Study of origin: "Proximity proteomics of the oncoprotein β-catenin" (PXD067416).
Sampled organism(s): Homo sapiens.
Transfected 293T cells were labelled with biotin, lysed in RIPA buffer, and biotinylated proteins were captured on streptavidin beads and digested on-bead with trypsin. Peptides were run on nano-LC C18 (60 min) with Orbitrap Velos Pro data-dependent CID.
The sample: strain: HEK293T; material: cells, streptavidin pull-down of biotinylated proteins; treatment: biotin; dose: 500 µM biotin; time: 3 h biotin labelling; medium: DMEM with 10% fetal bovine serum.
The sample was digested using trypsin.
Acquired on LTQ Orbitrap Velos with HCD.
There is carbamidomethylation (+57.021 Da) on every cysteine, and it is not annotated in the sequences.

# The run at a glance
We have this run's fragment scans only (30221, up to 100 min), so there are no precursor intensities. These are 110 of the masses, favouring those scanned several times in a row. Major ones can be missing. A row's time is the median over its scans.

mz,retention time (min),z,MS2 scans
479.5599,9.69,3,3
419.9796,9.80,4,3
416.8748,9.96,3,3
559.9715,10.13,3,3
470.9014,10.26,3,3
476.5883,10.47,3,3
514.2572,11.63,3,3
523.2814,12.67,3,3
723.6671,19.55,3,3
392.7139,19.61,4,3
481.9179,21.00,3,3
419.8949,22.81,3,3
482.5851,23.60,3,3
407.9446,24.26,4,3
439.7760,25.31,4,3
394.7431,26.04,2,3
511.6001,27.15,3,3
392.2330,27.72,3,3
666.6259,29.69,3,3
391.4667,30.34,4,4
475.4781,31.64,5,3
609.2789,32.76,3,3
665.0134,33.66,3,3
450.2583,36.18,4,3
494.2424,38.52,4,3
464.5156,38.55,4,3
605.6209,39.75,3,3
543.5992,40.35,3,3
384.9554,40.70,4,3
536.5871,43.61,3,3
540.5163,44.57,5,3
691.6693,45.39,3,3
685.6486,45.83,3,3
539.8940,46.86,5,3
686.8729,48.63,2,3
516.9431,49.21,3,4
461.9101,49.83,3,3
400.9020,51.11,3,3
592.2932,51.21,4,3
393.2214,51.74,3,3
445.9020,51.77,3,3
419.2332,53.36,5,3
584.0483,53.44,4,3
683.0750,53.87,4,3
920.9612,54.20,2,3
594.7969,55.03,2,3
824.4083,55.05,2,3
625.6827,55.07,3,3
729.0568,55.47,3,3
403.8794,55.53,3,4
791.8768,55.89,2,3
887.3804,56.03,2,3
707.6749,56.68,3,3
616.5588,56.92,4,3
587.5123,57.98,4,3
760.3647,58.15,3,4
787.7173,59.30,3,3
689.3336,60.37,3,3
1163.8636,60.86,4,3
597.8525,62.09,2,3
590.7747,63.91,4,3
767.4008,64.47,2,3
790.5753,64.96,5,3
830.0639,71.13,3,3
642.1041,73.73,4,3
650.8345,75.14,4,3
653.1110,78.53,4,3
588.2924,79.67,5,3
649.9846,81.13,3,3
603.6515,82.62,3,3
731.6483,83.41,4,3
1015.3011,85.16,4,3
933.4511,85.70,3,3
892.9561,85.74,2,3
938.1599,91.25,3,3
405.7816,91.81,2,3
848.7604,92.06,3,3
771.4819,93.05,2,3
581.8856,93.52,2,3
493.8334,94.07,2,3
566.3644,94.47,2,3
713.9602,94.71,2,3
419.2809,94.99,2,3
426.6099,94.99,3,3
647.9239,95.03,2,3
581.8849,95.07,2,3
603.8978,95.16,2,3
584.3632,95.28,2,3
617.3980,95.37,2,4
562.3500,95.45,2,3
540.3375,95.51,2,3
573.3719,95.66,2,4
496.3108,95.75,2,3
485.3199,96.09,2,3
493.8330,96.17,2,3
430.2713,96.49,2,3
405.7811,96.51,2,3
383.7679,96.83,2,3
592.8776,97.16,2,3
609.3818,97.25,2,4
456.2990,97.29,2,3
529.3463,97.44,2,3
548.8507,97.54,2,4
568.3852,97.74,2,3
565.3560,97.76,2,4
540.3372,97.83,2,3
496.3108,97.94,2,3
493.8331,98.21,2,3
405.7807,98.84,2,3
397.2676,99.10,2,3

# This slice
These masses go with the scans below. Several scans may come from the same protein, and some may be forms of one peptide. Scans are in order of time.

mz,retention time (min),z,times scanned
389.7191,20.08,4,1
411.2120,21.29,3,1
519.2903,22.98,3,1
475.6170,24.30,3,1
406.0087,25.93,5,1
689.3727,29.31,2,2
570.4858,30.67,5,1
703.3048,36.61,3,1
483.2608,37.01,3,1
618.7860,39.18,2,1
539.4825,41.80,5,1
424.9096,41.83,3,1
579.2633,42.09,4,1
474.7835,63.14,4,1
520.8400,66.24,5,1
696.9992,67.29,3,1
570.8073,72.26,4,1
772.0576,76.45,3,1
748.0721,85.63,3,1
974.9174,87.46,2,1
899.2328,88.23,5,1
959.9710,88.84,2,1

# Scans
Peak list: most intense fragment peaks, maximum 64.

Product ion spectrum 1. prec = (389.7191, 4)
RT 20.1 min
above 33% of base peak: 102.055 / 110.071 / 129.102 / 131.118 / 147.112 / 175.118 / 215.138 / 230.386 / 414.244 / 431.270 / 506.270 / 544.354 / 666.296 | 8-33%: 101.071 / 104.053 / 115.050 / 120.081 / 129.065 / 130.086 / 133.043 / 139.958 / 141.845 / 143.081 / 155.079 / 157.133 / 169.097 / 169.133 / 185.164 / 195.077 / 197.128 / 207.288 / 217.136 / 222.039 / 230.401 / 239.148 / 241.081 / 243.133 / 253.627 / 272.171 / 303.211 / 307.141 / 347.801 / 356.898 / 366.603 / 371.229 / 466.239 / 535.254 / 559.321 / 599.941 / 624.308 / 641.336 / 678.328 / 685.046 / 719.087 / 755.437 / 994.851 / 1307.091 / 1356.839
Top hit: LEELRNQELQKR (90%)
Protein: Paraspeckle component 1 (PSPC1, Q8WXF1)
Matched peaks:
175.12 → y1
303.21 → y2
431.27 → y3
544.35 → y4
243.13 → b2
414.24 → y3-NH3
215.14 → a2
101.07 → imm. Q
102.06 → imm. E

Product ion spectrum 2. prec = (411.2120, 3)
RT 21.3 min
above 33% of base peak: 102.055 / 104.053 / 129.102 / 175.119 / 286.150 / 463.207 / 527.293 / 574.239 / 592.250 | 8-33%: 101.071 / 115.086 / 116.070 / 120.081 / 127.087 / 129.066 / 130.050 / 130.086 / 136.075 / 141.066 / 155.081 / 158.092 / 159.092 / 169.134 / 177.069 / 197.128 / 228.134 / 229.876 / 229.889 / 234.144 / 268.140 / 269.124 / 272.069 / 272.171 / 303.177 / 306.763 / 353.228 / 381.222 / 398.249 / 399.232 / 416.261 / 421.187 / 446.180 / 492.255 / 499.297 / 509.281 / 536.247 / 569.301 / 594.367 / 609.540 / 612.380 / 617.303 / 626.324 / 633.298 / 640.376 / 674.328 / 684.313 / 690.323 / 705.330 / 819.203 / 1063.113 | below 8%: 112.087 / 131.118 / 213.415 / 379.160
Top hit: ERLQLECQR (99%)
Protein: Scaffold attachment factor B2 (SAFB2, Q14151)
Matched peaks:
175.12 → y1
303.18 → y2
463.21 → y3
592.25 → y4
705.33 → y5
286.15 → b2
399.23 → b3
527.29 → b4
640.38 → b5
158.09 → y1-NH3
446.18 → y3-NH3
574.24 → y4-H2O
268.14 → b2-H2O
269.12 → b2-NH3
381.22 → b3-H2O
509.28 → b4-H2O
102.06 → a1
499.30 → a4
612.38 → a5
398.25 → RLQ internal
101.07 → imm. Q
112.09 → imm. R-NH3

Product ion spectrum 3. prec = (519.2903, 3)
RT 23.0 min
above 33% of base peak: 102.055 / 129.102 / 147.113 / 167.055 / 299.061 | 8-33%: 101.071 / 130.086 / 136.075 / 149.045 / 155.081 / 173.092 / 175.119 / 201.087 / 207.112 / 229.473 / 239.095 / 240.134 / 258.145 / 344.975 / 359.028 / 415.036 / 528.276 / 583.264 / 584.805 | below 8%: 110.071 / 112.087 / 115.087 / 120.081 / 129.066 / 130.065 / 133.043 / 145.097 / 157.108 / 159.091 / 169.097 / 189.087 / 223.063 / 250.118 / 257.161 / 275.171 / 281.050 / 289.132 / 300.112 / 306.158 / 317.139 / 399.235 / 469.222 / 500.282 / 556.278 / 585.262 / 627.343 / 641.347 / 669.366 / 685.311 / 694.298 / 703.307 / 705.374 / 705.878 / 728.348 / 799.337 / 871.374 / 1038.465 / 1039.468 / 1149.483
Top hit: RLEELRNQELQK (90%)
Protein: Paraspeckle component 1 (PSPC1, Q8WXF1)
Matched peaks:
147.11 → y1
275.17 → y2
399.24 → b3
528.28 → b4
584.81 → b9^2
641.35 → b10^2
705.37 → b11^2
129.10 → y1-H2O
130.09 → y1-NH3
257.16 → y2-H2O
258.15 → y2-NH3
627.34 → y5-H2O
500.28 → a4
101.07 → imm. Q
102.06 → imm. E
112.09 → imm. R-NH3
705.88 → b11^2+i
Probable co-eluting peptide: AECRPAASENYMR (3+, m/z 518.90): y1 175.12, b2 201.09, y2 306.16, y3 469.22, y4 583.26, b6 685.31, y6 799.34, y9 1038.47

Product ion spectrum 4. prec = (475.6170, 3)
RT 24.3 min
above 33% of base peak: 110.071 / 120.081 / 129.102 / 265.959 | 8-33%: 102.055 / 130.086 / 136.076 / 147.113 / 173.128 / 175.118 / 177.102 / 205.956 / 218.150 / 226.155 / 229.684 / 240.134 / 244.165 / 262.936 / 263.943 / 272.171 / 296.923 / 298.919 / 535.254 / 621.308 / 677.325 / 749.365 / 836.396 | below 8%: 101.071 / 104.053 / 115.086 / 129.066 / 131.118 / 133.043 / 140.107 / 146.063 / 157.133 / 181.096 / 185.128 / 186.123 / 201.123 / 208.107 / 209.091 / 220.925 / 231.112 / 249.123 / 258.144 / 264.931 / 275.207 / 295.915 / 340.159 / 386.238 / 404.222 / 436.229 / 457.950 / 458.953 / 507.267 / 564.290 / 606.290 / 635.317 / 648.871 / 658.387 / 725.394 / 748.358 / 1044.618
Top hit: KLDRLAYIAHPK (65%)
Protein: Large ribosomal subunit protein eL29 (RPL29, P47914), if the peptide is right
Matched peaks:
147.11 → y1
244.17 → y2
648.87 → y11^2
1044.62 → b9
129.10 → y1-H2O
130.09 → y1-NH3
226.16 → y2-H2O
110.07 → imm. H
136.08 → imm. Y

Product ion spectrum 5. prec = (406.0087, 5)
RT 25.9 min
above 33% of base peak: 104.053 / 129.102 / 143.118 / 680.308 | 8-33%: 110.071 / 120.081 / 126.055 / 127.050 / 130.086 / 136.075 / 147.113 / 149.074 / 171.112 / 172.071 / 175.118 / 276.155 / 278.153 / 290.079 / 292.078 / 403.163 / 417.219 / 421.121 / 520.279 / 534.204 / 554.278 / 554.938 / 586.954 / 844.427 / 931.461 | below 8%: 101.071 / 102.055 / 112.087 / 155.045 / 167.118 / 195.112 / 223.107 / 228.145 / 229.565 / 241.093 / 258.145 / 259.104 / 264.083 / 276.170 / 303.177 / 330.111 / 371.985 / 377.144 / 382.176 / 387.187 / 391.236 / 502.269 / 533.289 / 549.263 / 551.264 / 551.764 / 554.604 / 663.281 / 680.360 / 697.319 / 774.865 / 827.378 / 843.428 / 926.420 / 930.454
Top hit: GLPPPPRGGRDWGEHNQR (90%)
Protein: Scaffold attachment factor B2 (SAFB2, Q14151)
Matched peaks:
175.12 → y1
303.18 → y2
417.22 → y3
554.28 → y4
926.42 → y7
554.60 → y14^3
586.95 → y15^3
371.99 → y16^5
171.11 → b2
143.12 → a2
101.07 → imm. Q
102.06 → imm. E
110.07 → imm. H
112.09 → imm. R-NH3
554.94 → y14^3+i

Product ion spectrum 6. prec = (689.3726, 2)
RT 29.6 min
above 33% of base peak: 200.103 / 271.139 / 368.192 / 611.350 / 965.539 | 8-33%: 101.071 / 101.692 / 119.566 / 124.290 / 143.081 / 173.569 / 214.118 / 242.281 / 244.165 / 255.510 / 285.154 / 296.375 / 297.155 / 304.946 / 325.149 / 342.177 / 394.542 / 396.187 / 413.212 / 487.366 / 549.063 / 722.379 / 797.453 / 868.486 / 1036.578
Top hit: AQAAAPASVPAQAPK (90%)
Protein: Large ribosomal subunit protein eL29 (RPL29, P47914)
Matched peaks:
244.17 → y2
611.35 → y6
797.45 → y8
868.49 → y9
965.54 → y10
1036.58 → y11
200.10 → b2
271.14 → b3
342.18 → b4
413.21 → b5
325.15 → b4-NH3
396.19 → b5-NH3
143.08 → AA internal
214.12 → AAA internal
297.16 → PAQ internal
368.19 → PAQA internal
101.07 → imm. Q

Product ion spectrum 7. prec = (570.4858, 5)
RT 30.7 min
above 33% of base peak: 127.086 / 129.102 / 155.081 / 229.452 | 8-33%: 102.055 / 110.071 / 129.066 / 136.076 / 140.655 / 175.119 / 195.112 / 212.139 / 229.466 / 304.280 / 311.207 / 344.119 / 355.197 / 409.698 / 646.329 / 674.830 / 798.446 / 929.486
Top hit: no reliable match

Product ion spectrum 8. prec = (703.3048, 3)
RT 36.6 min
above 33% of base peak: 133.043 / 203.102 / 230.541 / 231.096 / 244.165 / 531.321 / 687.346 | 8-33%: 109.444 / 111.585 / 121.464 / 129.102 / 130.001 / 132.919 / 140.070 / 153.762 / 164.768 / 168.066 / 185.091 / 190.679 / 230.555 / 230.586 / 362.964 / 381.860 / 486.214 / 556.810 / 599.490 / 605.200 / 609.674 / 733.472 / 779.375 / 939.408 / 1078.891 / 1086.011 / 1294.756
Top hit: TECCSDAGDSPLKPVSCPK (90%)
Protein: Coiled-coil domain-containing protein 138 (CCDC138, Q96M89)
Matched peaks:
244.17 → y2
687.35 → y6
556.81 → y10^2
779.38 → y15^2
939.41 → y17^2
231.10 → b2
129.10 → y1-H2O
203.10 → a2
133.04 → imm. C(cam)

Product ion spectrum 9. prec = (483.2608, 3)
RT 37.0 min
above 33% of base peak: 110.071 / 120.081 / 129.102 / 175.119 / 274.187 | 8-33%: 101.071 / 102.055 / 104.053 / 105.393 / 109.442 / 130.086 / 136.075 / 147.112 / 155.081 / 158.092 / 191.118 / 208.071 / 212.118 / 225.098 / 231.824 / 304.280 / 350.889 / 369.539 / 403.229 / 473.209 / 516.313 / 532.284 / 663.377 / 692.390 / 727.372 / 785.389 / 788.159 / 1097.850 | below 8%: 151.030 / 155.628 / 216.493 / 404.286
Top hit: KRVGDNDFLEVR (90%)
Protein: GTP-binding protein 1 (GTPBP1, O00178)
Matched peaks:
175.12 → y1
274.19 → y2
403.23 → y3
516.31 → y4
663.38 → y5
785.39 → b7
158.09 → y1-NH3
102.06 → imm. E
120.08 → imm. F

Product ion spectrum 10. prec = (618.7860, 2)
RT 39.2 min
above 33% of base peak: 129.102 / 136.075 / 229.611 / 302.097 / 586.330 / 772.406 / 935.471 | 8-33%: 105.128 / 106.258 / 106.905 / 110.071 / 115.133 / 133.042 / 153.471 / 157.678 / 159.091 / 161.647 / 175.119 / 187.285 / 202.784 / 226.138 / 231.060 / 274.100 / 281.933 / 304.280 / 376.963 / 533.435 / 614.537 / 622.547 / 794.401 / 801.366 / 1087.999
Top hit: DDAYWPEGKR (99%)
Protein: Scaffold attachment factor B2 (SAFB2, Q14151)
Matched peaks:
175.12 → y1
586.33 → y5
772.41 → y6
935.47 → y7
231.06 → b2
302.10 → b3
274.10 → a3
136.08 → imm. Y
159.09 → imm. W

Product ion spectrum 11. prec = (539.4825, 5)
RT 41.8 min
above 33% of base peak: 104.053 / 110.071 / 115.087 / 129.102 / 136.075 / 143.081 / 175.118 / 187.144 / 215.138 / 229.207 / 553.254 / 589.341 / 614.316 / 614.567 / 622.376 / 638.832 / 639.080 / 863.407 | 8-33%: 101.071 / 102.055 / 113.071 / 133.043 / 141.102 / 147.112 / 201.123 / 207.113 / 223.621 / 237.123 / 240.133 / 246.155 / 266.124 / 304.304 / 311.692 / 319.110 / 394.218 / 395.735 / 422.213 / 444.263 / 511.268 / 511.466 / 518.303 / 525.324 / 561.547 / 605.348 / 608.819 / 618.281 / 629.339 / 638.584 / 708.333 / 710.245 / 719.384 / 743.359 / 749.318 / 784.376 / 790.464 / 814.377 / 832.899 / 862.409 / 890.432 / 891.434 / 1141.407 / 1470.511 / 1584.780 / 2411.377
Top hit: AAPPDVGEERRGGGGTELGPPAPPRPR (90%)
Protein: 7SK snRNA methylphosphate capping enzyme (MEPCE, Q7L2J0)
Matched peaks:
175.12 → y1
525.32 → y4
622.38 → y5
311.69 → y5^2
790.46 → y7
395.74 → y7^2
444.26 → y8^2
143.08 → b2
240.13 → b3
605.35 → y5-NH3
115.09 → a2
102.06 → imm. E

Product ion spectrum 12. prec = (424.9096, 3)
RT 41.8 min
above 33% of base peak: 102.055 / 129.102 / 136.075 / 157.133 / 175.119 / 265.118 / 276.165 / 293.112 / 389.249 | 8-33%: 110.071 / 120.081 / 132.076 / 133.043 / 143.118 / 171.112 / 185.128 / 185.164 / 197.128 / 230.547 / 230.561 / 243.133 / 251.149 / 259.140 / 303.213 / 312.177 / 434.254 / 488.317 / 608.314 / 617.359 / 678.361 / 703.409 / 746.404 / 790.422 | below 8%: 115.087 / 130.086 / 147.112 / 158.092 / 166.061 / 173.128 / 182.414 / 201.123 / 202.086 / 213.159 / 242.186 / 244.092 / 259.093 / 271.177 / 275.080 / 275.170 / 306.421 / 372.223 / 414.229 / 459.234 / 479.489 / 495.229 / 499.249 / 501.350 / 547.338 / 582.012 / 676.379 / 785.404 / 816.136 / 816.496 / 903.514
Top hit: IKGVEEEVLTR (98%)
Protein: Coiled-coil domain-containing protein 138 (CCDC138, Q96M89)
Matched peaks:
175.12 → y1
276.17 → y2
389.25 → y3
488.32 → y4
617.36 → y5
746.40 → y6
242.19 → b2
785.40 → b7
158.09 → y1-NH3
259.14 → y2-NH3
372.22 → y3-NH3
102.06 → imm. E

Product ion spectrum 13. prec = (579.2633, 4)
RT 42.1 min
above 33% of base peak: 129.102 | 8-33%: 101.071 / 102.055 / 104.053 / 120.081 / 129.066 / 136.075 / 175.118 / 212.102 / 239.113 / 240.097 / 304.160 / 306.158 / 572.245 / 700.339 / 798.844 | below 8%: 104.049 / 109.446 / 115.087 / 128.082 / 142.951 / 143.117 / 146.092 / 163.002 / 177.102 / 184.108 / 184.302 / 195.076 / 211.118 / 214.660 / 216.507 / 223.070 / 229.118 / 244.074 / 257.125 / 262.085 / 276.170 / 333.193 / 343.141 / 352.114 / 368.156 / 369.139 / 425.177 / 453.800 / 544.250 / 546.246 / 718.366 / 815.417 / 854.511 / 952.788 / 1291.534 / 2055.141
Top hit: QQEGFKPNYMENREQEMR (90%)
Protein: Paraspeckle component 1 (PSPC1, Q8WXF1)
Matched peaks:
175.12 → y1
306.16 → y2
546.25 → y8^2
798.84 → y12^2
257.13 → b2
239.11 → b2-H2O
240.10 → b2-NH3
368.16 → b3-H2O
369.14 → b3-NH3
425.18 → b4-H2O
572.25 → b5-H2O
700.34 → b6-H2O
101.07 → a1
333.19 → GFK internal
102.06 → imm. E
104.05 → imm. M
120.08 → imm. F
136.08 → imm. Y

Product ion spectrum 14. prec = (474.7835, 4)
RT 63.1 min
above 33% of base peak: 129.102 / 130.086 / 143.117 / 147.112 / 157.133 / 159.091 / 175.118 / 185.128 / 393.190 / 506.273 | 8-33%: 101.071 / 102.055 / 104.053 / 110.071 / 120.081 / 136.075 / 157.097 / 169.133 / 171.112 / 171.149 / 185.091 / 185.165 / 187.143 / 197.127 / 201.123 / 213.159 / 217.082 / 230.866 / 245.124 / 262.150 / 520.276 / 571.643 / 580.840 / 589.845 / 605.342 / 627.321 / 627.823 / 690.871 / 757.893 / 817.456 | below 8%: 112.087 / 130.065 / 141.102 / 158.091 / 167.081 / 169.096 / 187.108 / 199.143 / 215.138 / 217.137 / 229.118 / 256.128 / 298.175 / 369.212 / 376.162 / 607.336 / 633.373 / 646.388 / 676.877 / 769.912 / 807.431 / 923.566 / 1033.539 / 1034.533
Top hit: VLRKEPVTPSALVLMSR (99%)
Protein: Aurora kinase B (AURKB, Q96GD4)
Matched peaks:
175.12 → y1
262.15 → y2
393.19 → y3
506.27 → y4
605.34 → y5
213.16 → b2
923.57 → b8
589.85 → b11^2
646.39 → b12^2
158.09 → y1-NH3
245.12 → y2-NH3
376.16 → y3-NH3
580.84 → b11-H2O^2
185.17 → a2
256.13 → PSA internal
298.18 → PVT internal
369.21 → PSAL internal
102.06 → imm. E
104.05 → imm. M
112.09 → imm. R-NH3

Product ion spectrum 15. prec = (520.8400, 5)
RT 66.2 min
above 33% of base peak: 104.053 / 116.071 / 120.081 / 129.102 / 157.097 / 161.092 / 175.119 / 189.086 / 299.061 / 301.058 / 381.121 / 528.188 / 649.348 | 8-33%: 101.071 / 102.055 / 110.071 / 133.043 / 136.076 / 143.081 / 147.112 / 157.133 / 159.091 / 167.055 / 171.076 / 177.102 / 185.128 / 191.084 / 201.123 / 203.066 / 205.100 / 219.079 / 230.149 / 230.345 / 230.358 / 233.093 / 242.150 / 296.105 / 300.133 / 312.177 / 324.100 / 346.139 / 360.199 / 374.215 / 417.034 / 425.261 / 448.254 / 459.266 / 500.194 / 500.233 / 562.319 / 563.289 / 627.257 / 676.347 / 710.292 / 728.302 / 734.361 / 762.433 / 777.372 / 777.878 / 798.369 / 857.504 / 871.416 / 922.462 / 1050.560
Top hit: CYGFVTMSTSDEATKCISHLHR (99%)
Protein: Scaffold attachment factor B2 (SAFB2, Q14151)
Matched peaks:
175.12 → y1
312.18 → y2
425.26 → y3
562.32 → y4
649.35 → y5
762.43 → y6
922.46 → y7
1050.56 → y8
676.35 → y11^2
777.37 → y13^2
871.42 → y15^2
324.10 → b2
381.12 → b3
528.19 → b4
627.26 → b5
728.30 → b6
710.29 → b6-H2O
133.04 → a1
296.11 → a2
500.19 → a4
161.09 → ST-CO internal
171.08 → ST-H2O internal
189.09 → ST internal
191.08 → MS-CO internal
201.12 → VT internal
203.07 → SD internal
205.10 → TM-CO internal
219.08 → MS internal
230.15 → TK internal
233.09 → TM internal
102.06 → imm. E
104.05 → imm. M
110.07 → imm. H
120.08 → imm. F
136.08 → imm. Y
777.88 → y13^2+i

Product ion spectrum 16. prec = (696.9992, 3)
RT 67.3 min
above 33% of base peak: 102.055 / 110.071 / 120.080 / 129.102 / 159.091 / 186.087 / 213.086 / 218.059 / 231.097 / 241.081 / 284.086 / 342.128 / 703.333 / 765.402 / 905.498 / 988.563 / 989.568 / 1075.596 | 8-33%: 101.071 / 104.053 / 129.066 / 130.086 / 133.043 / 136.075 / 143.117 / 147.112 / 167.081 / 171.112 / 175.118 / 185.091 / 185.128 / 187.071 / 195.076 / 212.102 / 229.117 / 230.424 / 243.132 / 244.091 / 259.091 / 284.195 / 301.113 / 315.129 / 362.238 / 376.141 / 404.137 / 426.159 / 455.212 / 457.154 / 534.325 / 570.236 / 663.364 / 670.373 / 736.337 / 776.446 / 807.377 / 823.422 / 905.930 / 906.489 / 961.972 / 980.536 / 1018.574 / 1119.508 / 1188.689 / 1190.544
Top hit: EEGQDPDEIGIELEATSKK selected as M+1 (98%)
Protein: Scaffold attachment factor B2 (SAFB2, Q14151)
Matched peaks:
147.11 → y1
362.24 → y3
534.33 → y5
663.36 → y6
776.45 → y7
905.50 → y8
1018.57 → y9
1075.60 → y10
1188.69 → y11
765.40 → y14^2
259.09 → b2
129.10 → y1-H2O
130.09 → y1-NH3
241.08 → b2-H2O
426.16 → b4-H2O
102.06 → a1
231.10 → a2
284.20 → IGI internal
301.11 → GQD internal
315.13 → EGQ internal
342.13 → PDE internal
455.21 → PDEI internal
457.15 → DPDE internal
101.07 → imm. Q

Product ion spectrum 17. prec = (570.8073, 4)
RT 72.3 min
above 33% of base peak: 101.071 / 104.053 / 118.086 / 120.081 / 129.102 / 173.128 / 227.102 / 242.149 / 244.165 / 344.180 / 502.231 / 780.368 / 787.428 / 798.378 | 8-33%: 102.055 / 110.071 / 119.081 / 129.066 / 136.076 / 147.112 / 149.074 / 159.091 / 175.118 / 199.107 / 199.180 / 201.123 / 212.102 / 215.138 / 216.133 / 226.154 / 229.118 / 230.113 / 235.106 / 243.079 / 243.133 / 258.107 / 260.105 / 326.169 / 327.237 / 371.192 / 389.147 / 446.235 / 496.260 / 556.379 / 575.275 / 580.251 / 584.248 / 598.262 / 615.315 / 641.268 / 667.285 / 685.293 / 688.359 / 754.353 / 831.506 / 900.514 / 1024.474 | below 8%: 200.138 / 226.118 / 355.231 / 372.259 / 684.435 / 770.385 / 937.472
Top hit: MQELLQTQDFSKFQALKPK (99%)
Protein: EH domain-containing protein 1 (EHD1, Q9H4M9)
Matched peaks:
147.11 → y1
244.17 → y2
372.26 → y3
556.38 → y5
684.44 → y6
831.51 → y7
260.11 → b2
389.15 → b3
502.23 → b4
615.32 → b5
129.10 → y1-H2O
226.15 → y2-H2O
355.23 → y3-NH3
243.08 → b2-NH3
371.19 → QEL internal
101.07 → imm. Q
102.06 → imm. E
104.05 → imm. M
120.08 → imm. F

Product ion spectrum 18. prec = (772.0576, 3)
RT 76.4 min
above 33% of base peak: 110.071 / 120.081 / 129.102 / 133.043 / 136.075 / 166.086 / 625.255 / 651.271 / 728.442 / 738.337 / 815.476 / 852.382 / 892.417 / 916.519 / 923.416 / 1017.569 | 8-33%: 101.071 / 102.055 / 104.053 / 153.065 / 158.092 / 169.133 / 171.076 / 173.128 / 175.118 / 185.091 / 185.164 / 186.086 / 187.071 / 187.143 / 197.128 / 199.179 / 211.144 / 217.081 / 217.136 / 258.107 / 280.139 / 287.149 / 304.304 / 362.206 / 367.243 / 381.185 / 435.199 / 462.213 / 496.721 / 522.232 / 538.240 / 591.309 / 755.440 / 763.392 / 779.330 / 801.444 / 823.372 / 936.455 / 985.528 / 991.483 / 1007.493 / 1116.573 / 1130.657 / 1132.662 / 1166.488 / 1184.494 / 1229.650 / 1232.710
Top hit: AAHTEDINACTLTTSPRLPVF (99%)
Protein: RAF proto-oncogene serine/threonine-protein kinase (RAF1, P04049)
Matched peaks:
166.09 → y1
362.21 → y3
728.44 → y6
815.48 → y7
916.52 → y8
1017.57 → y9
1130.66 → y10
280.14 → b3
381.19 → b4
625.26 → b6
738.34 → b7
852.38 → b8
923.42 → b9
462.21 → b9^2
1184.49 → b11
1166.49 → b11-H2O
158.09 → NA-CO internal
169.13 → PV-CO internal
185.09 → SP internal
186.09 → NA internal
197.13 → PV internal
211.14 → LP internal
367.24 → PRL internal
102.06 → imm. E
110.07 → imm. H
120.08 → imm. F
133.04 → imm. C(cam)

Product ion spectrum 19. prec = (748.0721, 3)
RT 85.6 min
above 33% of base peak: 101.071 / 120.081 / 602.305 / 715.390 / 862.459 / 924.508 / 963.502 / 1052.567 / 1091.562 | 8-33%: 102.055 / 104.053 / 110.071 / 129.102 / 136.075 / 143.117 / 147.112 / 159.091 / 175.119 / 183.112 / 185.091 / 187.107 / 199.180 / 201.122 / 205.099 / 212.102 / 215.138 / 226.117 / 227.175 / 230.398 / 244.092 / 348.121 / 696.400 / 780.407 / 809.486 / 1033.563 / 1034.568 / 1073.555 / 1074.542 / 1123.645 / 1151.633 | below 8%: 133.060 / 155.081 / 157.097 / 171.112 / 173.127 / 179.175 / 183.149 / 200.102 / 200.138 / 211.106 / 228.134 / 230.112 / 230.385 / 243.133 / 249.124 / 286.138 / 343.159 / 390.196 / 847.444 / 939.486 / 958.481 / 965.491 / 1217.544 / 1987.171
Top hit: IERSPLLDQVQTFLPQMAR (99%)
Protein: NOP protein chaperone 1 (NOPCHAP1, Q8N5I9)
Matched peaks:
175.12 → y1
602.31 → y5
715.39 → y6
862.46 → y7
963.50 → y8
1091.56 → y9
243.13 → b2
696.40 → b6
809.49 → b7
924.51 → b8
1052.57 → b9
1151.63 → b10
1073.56 → y9-H2O
1074.54 → y9-NH3
1034.57 → b9-H2O
215.14 → a2
1123.65 → a10
157.10 → SP-CO internal
185.09 → SP internal
199.18 → LL-CO internal
200.14 → QV-CO internal
212.10 → QT-H2O internal
226.12 → PQ internal
227.18 → LL internal
228.13 → QV internal
230.11 → QT internal
244.09 → DQ internal
249.12 → TF internal
343.16 → DQV internal
101.07 → imm. Q
102.06 → imm. E
104.05 → imm. M
120.08 → imm. F

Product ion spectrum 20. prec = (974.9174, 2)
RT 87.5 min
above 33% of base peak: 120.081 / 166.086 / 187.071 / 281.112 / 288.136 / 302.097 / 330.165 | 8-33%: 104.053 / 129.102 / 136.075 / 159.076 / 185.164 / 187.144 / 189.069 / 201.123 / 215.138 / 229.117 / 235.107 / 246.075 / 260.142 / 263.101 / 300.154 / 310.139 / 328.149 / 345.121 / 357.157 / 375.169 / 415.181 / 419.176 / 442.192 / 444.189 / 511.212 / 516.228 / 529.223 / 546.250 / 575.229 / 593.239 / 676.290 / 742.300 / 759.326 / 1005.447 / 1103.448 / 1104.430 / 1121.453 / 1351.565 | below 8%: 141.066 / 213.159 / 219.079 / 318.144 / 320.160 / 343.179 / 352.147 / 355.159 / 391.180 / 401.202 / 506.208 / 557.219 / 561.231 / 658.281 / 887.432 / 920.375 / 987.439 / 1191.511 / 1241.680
Top hit: MGVMSSPTENSFTLDADF (99%)
Protein: Ribonucleoside-diphosphate reductase subunit M2 (RRM2, P31350)
Matched peaks:
166.09 → y1
281.11 → y2
352.15 → y3
189.07 → b2
288.14 → b3
419.18 → b4
506.21 → b5
593.24 → b6
920.38 → b9
1121.45 → b11
263.10 → y2-H2O
575.23 → b6-H2O
1103.45 → b11-H2O
1104.43 → b11-NH3
1351.57 → b13-H2O
260.14 → a3
391.18 → a4
159.08 → DA-CO internal
187.07 → DA internal
187.14 → TL-CO internal
201.12 → LD-CO internal
215.14 → TL internal
219.08 → MS internal
229.12 → LD internal
235.11 → SF internal
300.15 → LDA internal
302.10 → DAD internal
310.14 → PTE-H2O internal
318.14 → VMS internal
328.15 → PTE internal
330.17 → TLD internal
375.17 → GVMS internal
401.20 → TLDA internal
415.18 → SPTE internal
442.19 → PTEN internal
529.22 → PTENS internal
676.29 → PTENSF internal
104.05 → imm. M
120.08 → imm. F

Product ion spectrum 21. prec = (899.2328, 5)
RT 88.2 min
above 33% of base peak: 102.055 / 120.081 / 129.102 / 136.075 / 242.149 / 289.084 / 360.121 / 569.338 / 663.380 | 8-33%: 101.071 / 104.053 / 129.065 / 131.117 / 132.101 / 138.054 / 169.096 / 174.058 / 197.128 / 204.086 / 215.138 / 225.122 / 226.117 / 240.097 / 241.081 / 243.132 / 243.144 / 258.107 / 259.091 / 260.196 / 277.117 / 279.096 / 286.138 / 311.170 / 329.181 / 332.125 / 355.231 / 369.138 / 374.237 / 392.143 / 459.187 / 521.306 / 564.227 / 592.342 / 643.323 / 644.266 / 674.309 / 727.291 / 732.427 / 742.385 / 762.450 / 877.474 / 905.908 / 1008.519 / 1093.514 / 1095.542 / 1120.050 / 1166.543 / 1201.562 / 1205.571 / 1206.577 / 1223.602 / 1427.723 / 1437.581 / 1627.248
Top hit: LQIQCVVEDDKVGTDMLEEQITAFEDYVQSMDVAAFNKI (90%)
Protein: Elongation factor 1-beta (EEF1B2, P24534)
Matched peaks:
132.10 → y1
260.20 → y2
374.24 → y3
521.31 → y4
592.34 → y5
663.38 → y6
762.45 → y7
877.47 → y8
1008.52 → y9
1095.54 → y10
1223.60 → y11
242.15 → b2
355.23 → b3
643.32 → b5
742.39 → b6
1427.72 → b12
1206.58 → y11-NH3
1201.56 → y21-NH3^2
225.12 → b2-NH3
1093.51 → b19-NH3^2
197.13 → IT-H2O internal
215.14 → IT internal
240.10 → EQ-H2O internal
241.08 → EE-H2O internal
243.13 → LE internal
243.14 → NK internal
258.11 → EQ internal
259.09 → EE internal
277.12 → FE internal
279.10 → DY internal
286.14 → DVA internal
392.14 → FED internal
101.07 → imm. Q
102.06 → imm. E
104.05 → imm. M
120.08 → imm. F
136.08 → imm. Y

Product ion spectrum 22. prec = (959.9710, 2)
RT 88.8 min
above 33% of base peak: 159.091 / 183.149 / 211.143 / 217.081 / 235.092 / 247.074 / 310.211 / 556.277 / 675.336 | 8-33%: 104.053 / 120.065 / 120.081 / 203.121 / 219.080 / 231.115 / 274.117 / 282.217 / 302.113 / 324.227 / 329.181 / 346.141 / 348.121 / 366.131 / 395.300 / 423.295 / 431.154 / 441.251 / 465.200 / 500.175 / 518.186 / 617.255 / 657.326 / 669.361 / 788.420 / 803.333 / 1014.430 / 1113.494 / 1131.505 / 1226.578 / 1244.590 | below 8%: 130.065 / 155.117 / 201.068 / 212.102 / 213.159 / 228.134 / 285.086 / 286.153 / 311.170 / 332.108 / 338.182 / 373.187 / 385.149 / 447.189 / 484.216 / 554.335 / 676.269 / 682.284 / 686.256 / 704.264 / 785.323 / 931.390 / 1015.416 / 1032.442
Top hit: WDESWVQTVLPLVMDT (99%)
Protein: Chitobiosyldiphosphodolichol beta-mannosyltransferase (ALG1, Q9BT22)
Matched peaks:
120.07 → y1
235.09 → y2
366.13 → y3
465.20 → y4
675.34 → y6
788.42 → y7
302.11 → b2
431.15 → b3
518.19 → b4
704.26 → b5
803.33 → b6
931.39 → b7
1032.44 → b8
1131.51 → b9
1244.59 → b10
217.08 → y2-H2O
348.12 → y3-H2O
447.19 → y4-H2O
657.33 → y6-H2O
500.18 → b4-H2O
686.26 → b5-H2O
785.32 → b6-H2O
1014.43 → b8-H2O
1015.42 → b8-NH3
1113.49 → b9-H2O
1226.58 → b10-H2O
274.12 → a2
676.27 → a5
183.15 → LP-CO internal
203.12 → VM-CO internal
211.14 → LP internal
213.16 → VL internal
219.08 → MD-CO internal
228.13 → VQ internal
231.12 → VM internal
247.07 → MD internal
286.15 → WV internal
310.21 → VLP internal
311.17 → VQT-H2O internal
324.23 → LPL internal
329.18 → VQT internal
332.11 → DES internal
346.14 → VMD internal
373.19 → SWV internal
423.30 → VLPL internal
441.25 → PLVM internal
556.28 → PLVMD internal
104.05 → imm. M
159.09 → imm. W

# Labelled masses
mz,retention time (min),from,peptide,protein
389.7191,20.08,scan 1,LEELRNQELQKR,PSPC1
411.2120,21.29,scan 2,ERLQLECQR,SAFB2
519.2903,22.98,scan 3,RLEELRNQELQK,PSPC1
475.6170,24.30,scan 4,KLDRLAYIAHPK (uncertain),"RPL29, if the peptide is right"
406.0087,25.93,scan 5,GLPPPPRGGRDWGEHNQR,SAFB2
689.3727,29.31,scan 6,AQAAAPASVPAQAPK,RPL29
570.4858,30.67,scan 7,unassigned,-
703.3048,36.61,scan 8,TECCSDAGDSPLKPVSCPK,CCDC138
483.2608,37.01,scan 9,KRVGDNDFLEVR,GTPBP1
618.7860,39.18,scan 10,DDAYWPEGKR,SAFB2
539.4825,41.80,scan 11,AAPPDVGEERRGGGGTELGPPAPPRPR,MEPCE
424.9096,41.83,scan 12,IKGVEEEVLTR,CCDC138
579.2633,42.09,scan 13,QQEGFKPNYMENREQEMR,PSPC1
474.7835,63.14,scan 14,VLRKEPVTPSALVLMSR,AURKB
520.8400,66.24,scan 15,CYGFVTMSTSDEATKCISHLHR,SAFB2
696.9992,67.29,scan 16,EEGQDPDEIGIELEATSKK selected as M+1,SAFB2
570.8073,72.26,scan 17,MQELLQTQDFSKFQALKPK,EHD1
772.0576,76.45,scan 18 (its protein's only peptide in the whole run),AAHTEDINACTLTTSPRLPVF,RAF1 (rests on one peptide)
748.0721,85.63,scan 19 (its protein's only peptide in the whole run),IERSPLLDQVQTFLPQMAR,NOPCHAP1 (rests on one peptide)
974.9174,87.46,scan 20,MGVMSSPTENSFTLDADF,RRM2
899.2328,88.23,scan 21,LQIQCVVEDDKVGTDMLEEQITAFEDYVQSMDVAAFNKI,EEF1B2
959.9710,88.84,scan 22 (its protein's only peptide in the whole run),WDESWVQTVLPLVMDT,ALG1 (rests on one peptide)

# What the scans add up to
- Scans 1, 3 and 13: 3 peptides of Paraspeckle component 1 (PSPC1, Q8WXF1). These scans cover residues 333-345 and 375-392 of its 523 residues.
- Scans 2, 5, 10, 15 and 16: 5 peptides of Scaffold attachment factor B2 (SAFB2, Q14151). These scans cover residues 66-84, 449-470, 666-674, 738-747 and 836-853 of its 953 residues.
- Scans 8 and 12: 2 peptides of Coiled-coil domain-containing protein 138 (CCDC138, Q96M89). These scans cover residues 145-163 and 229-239 of its 665 residues.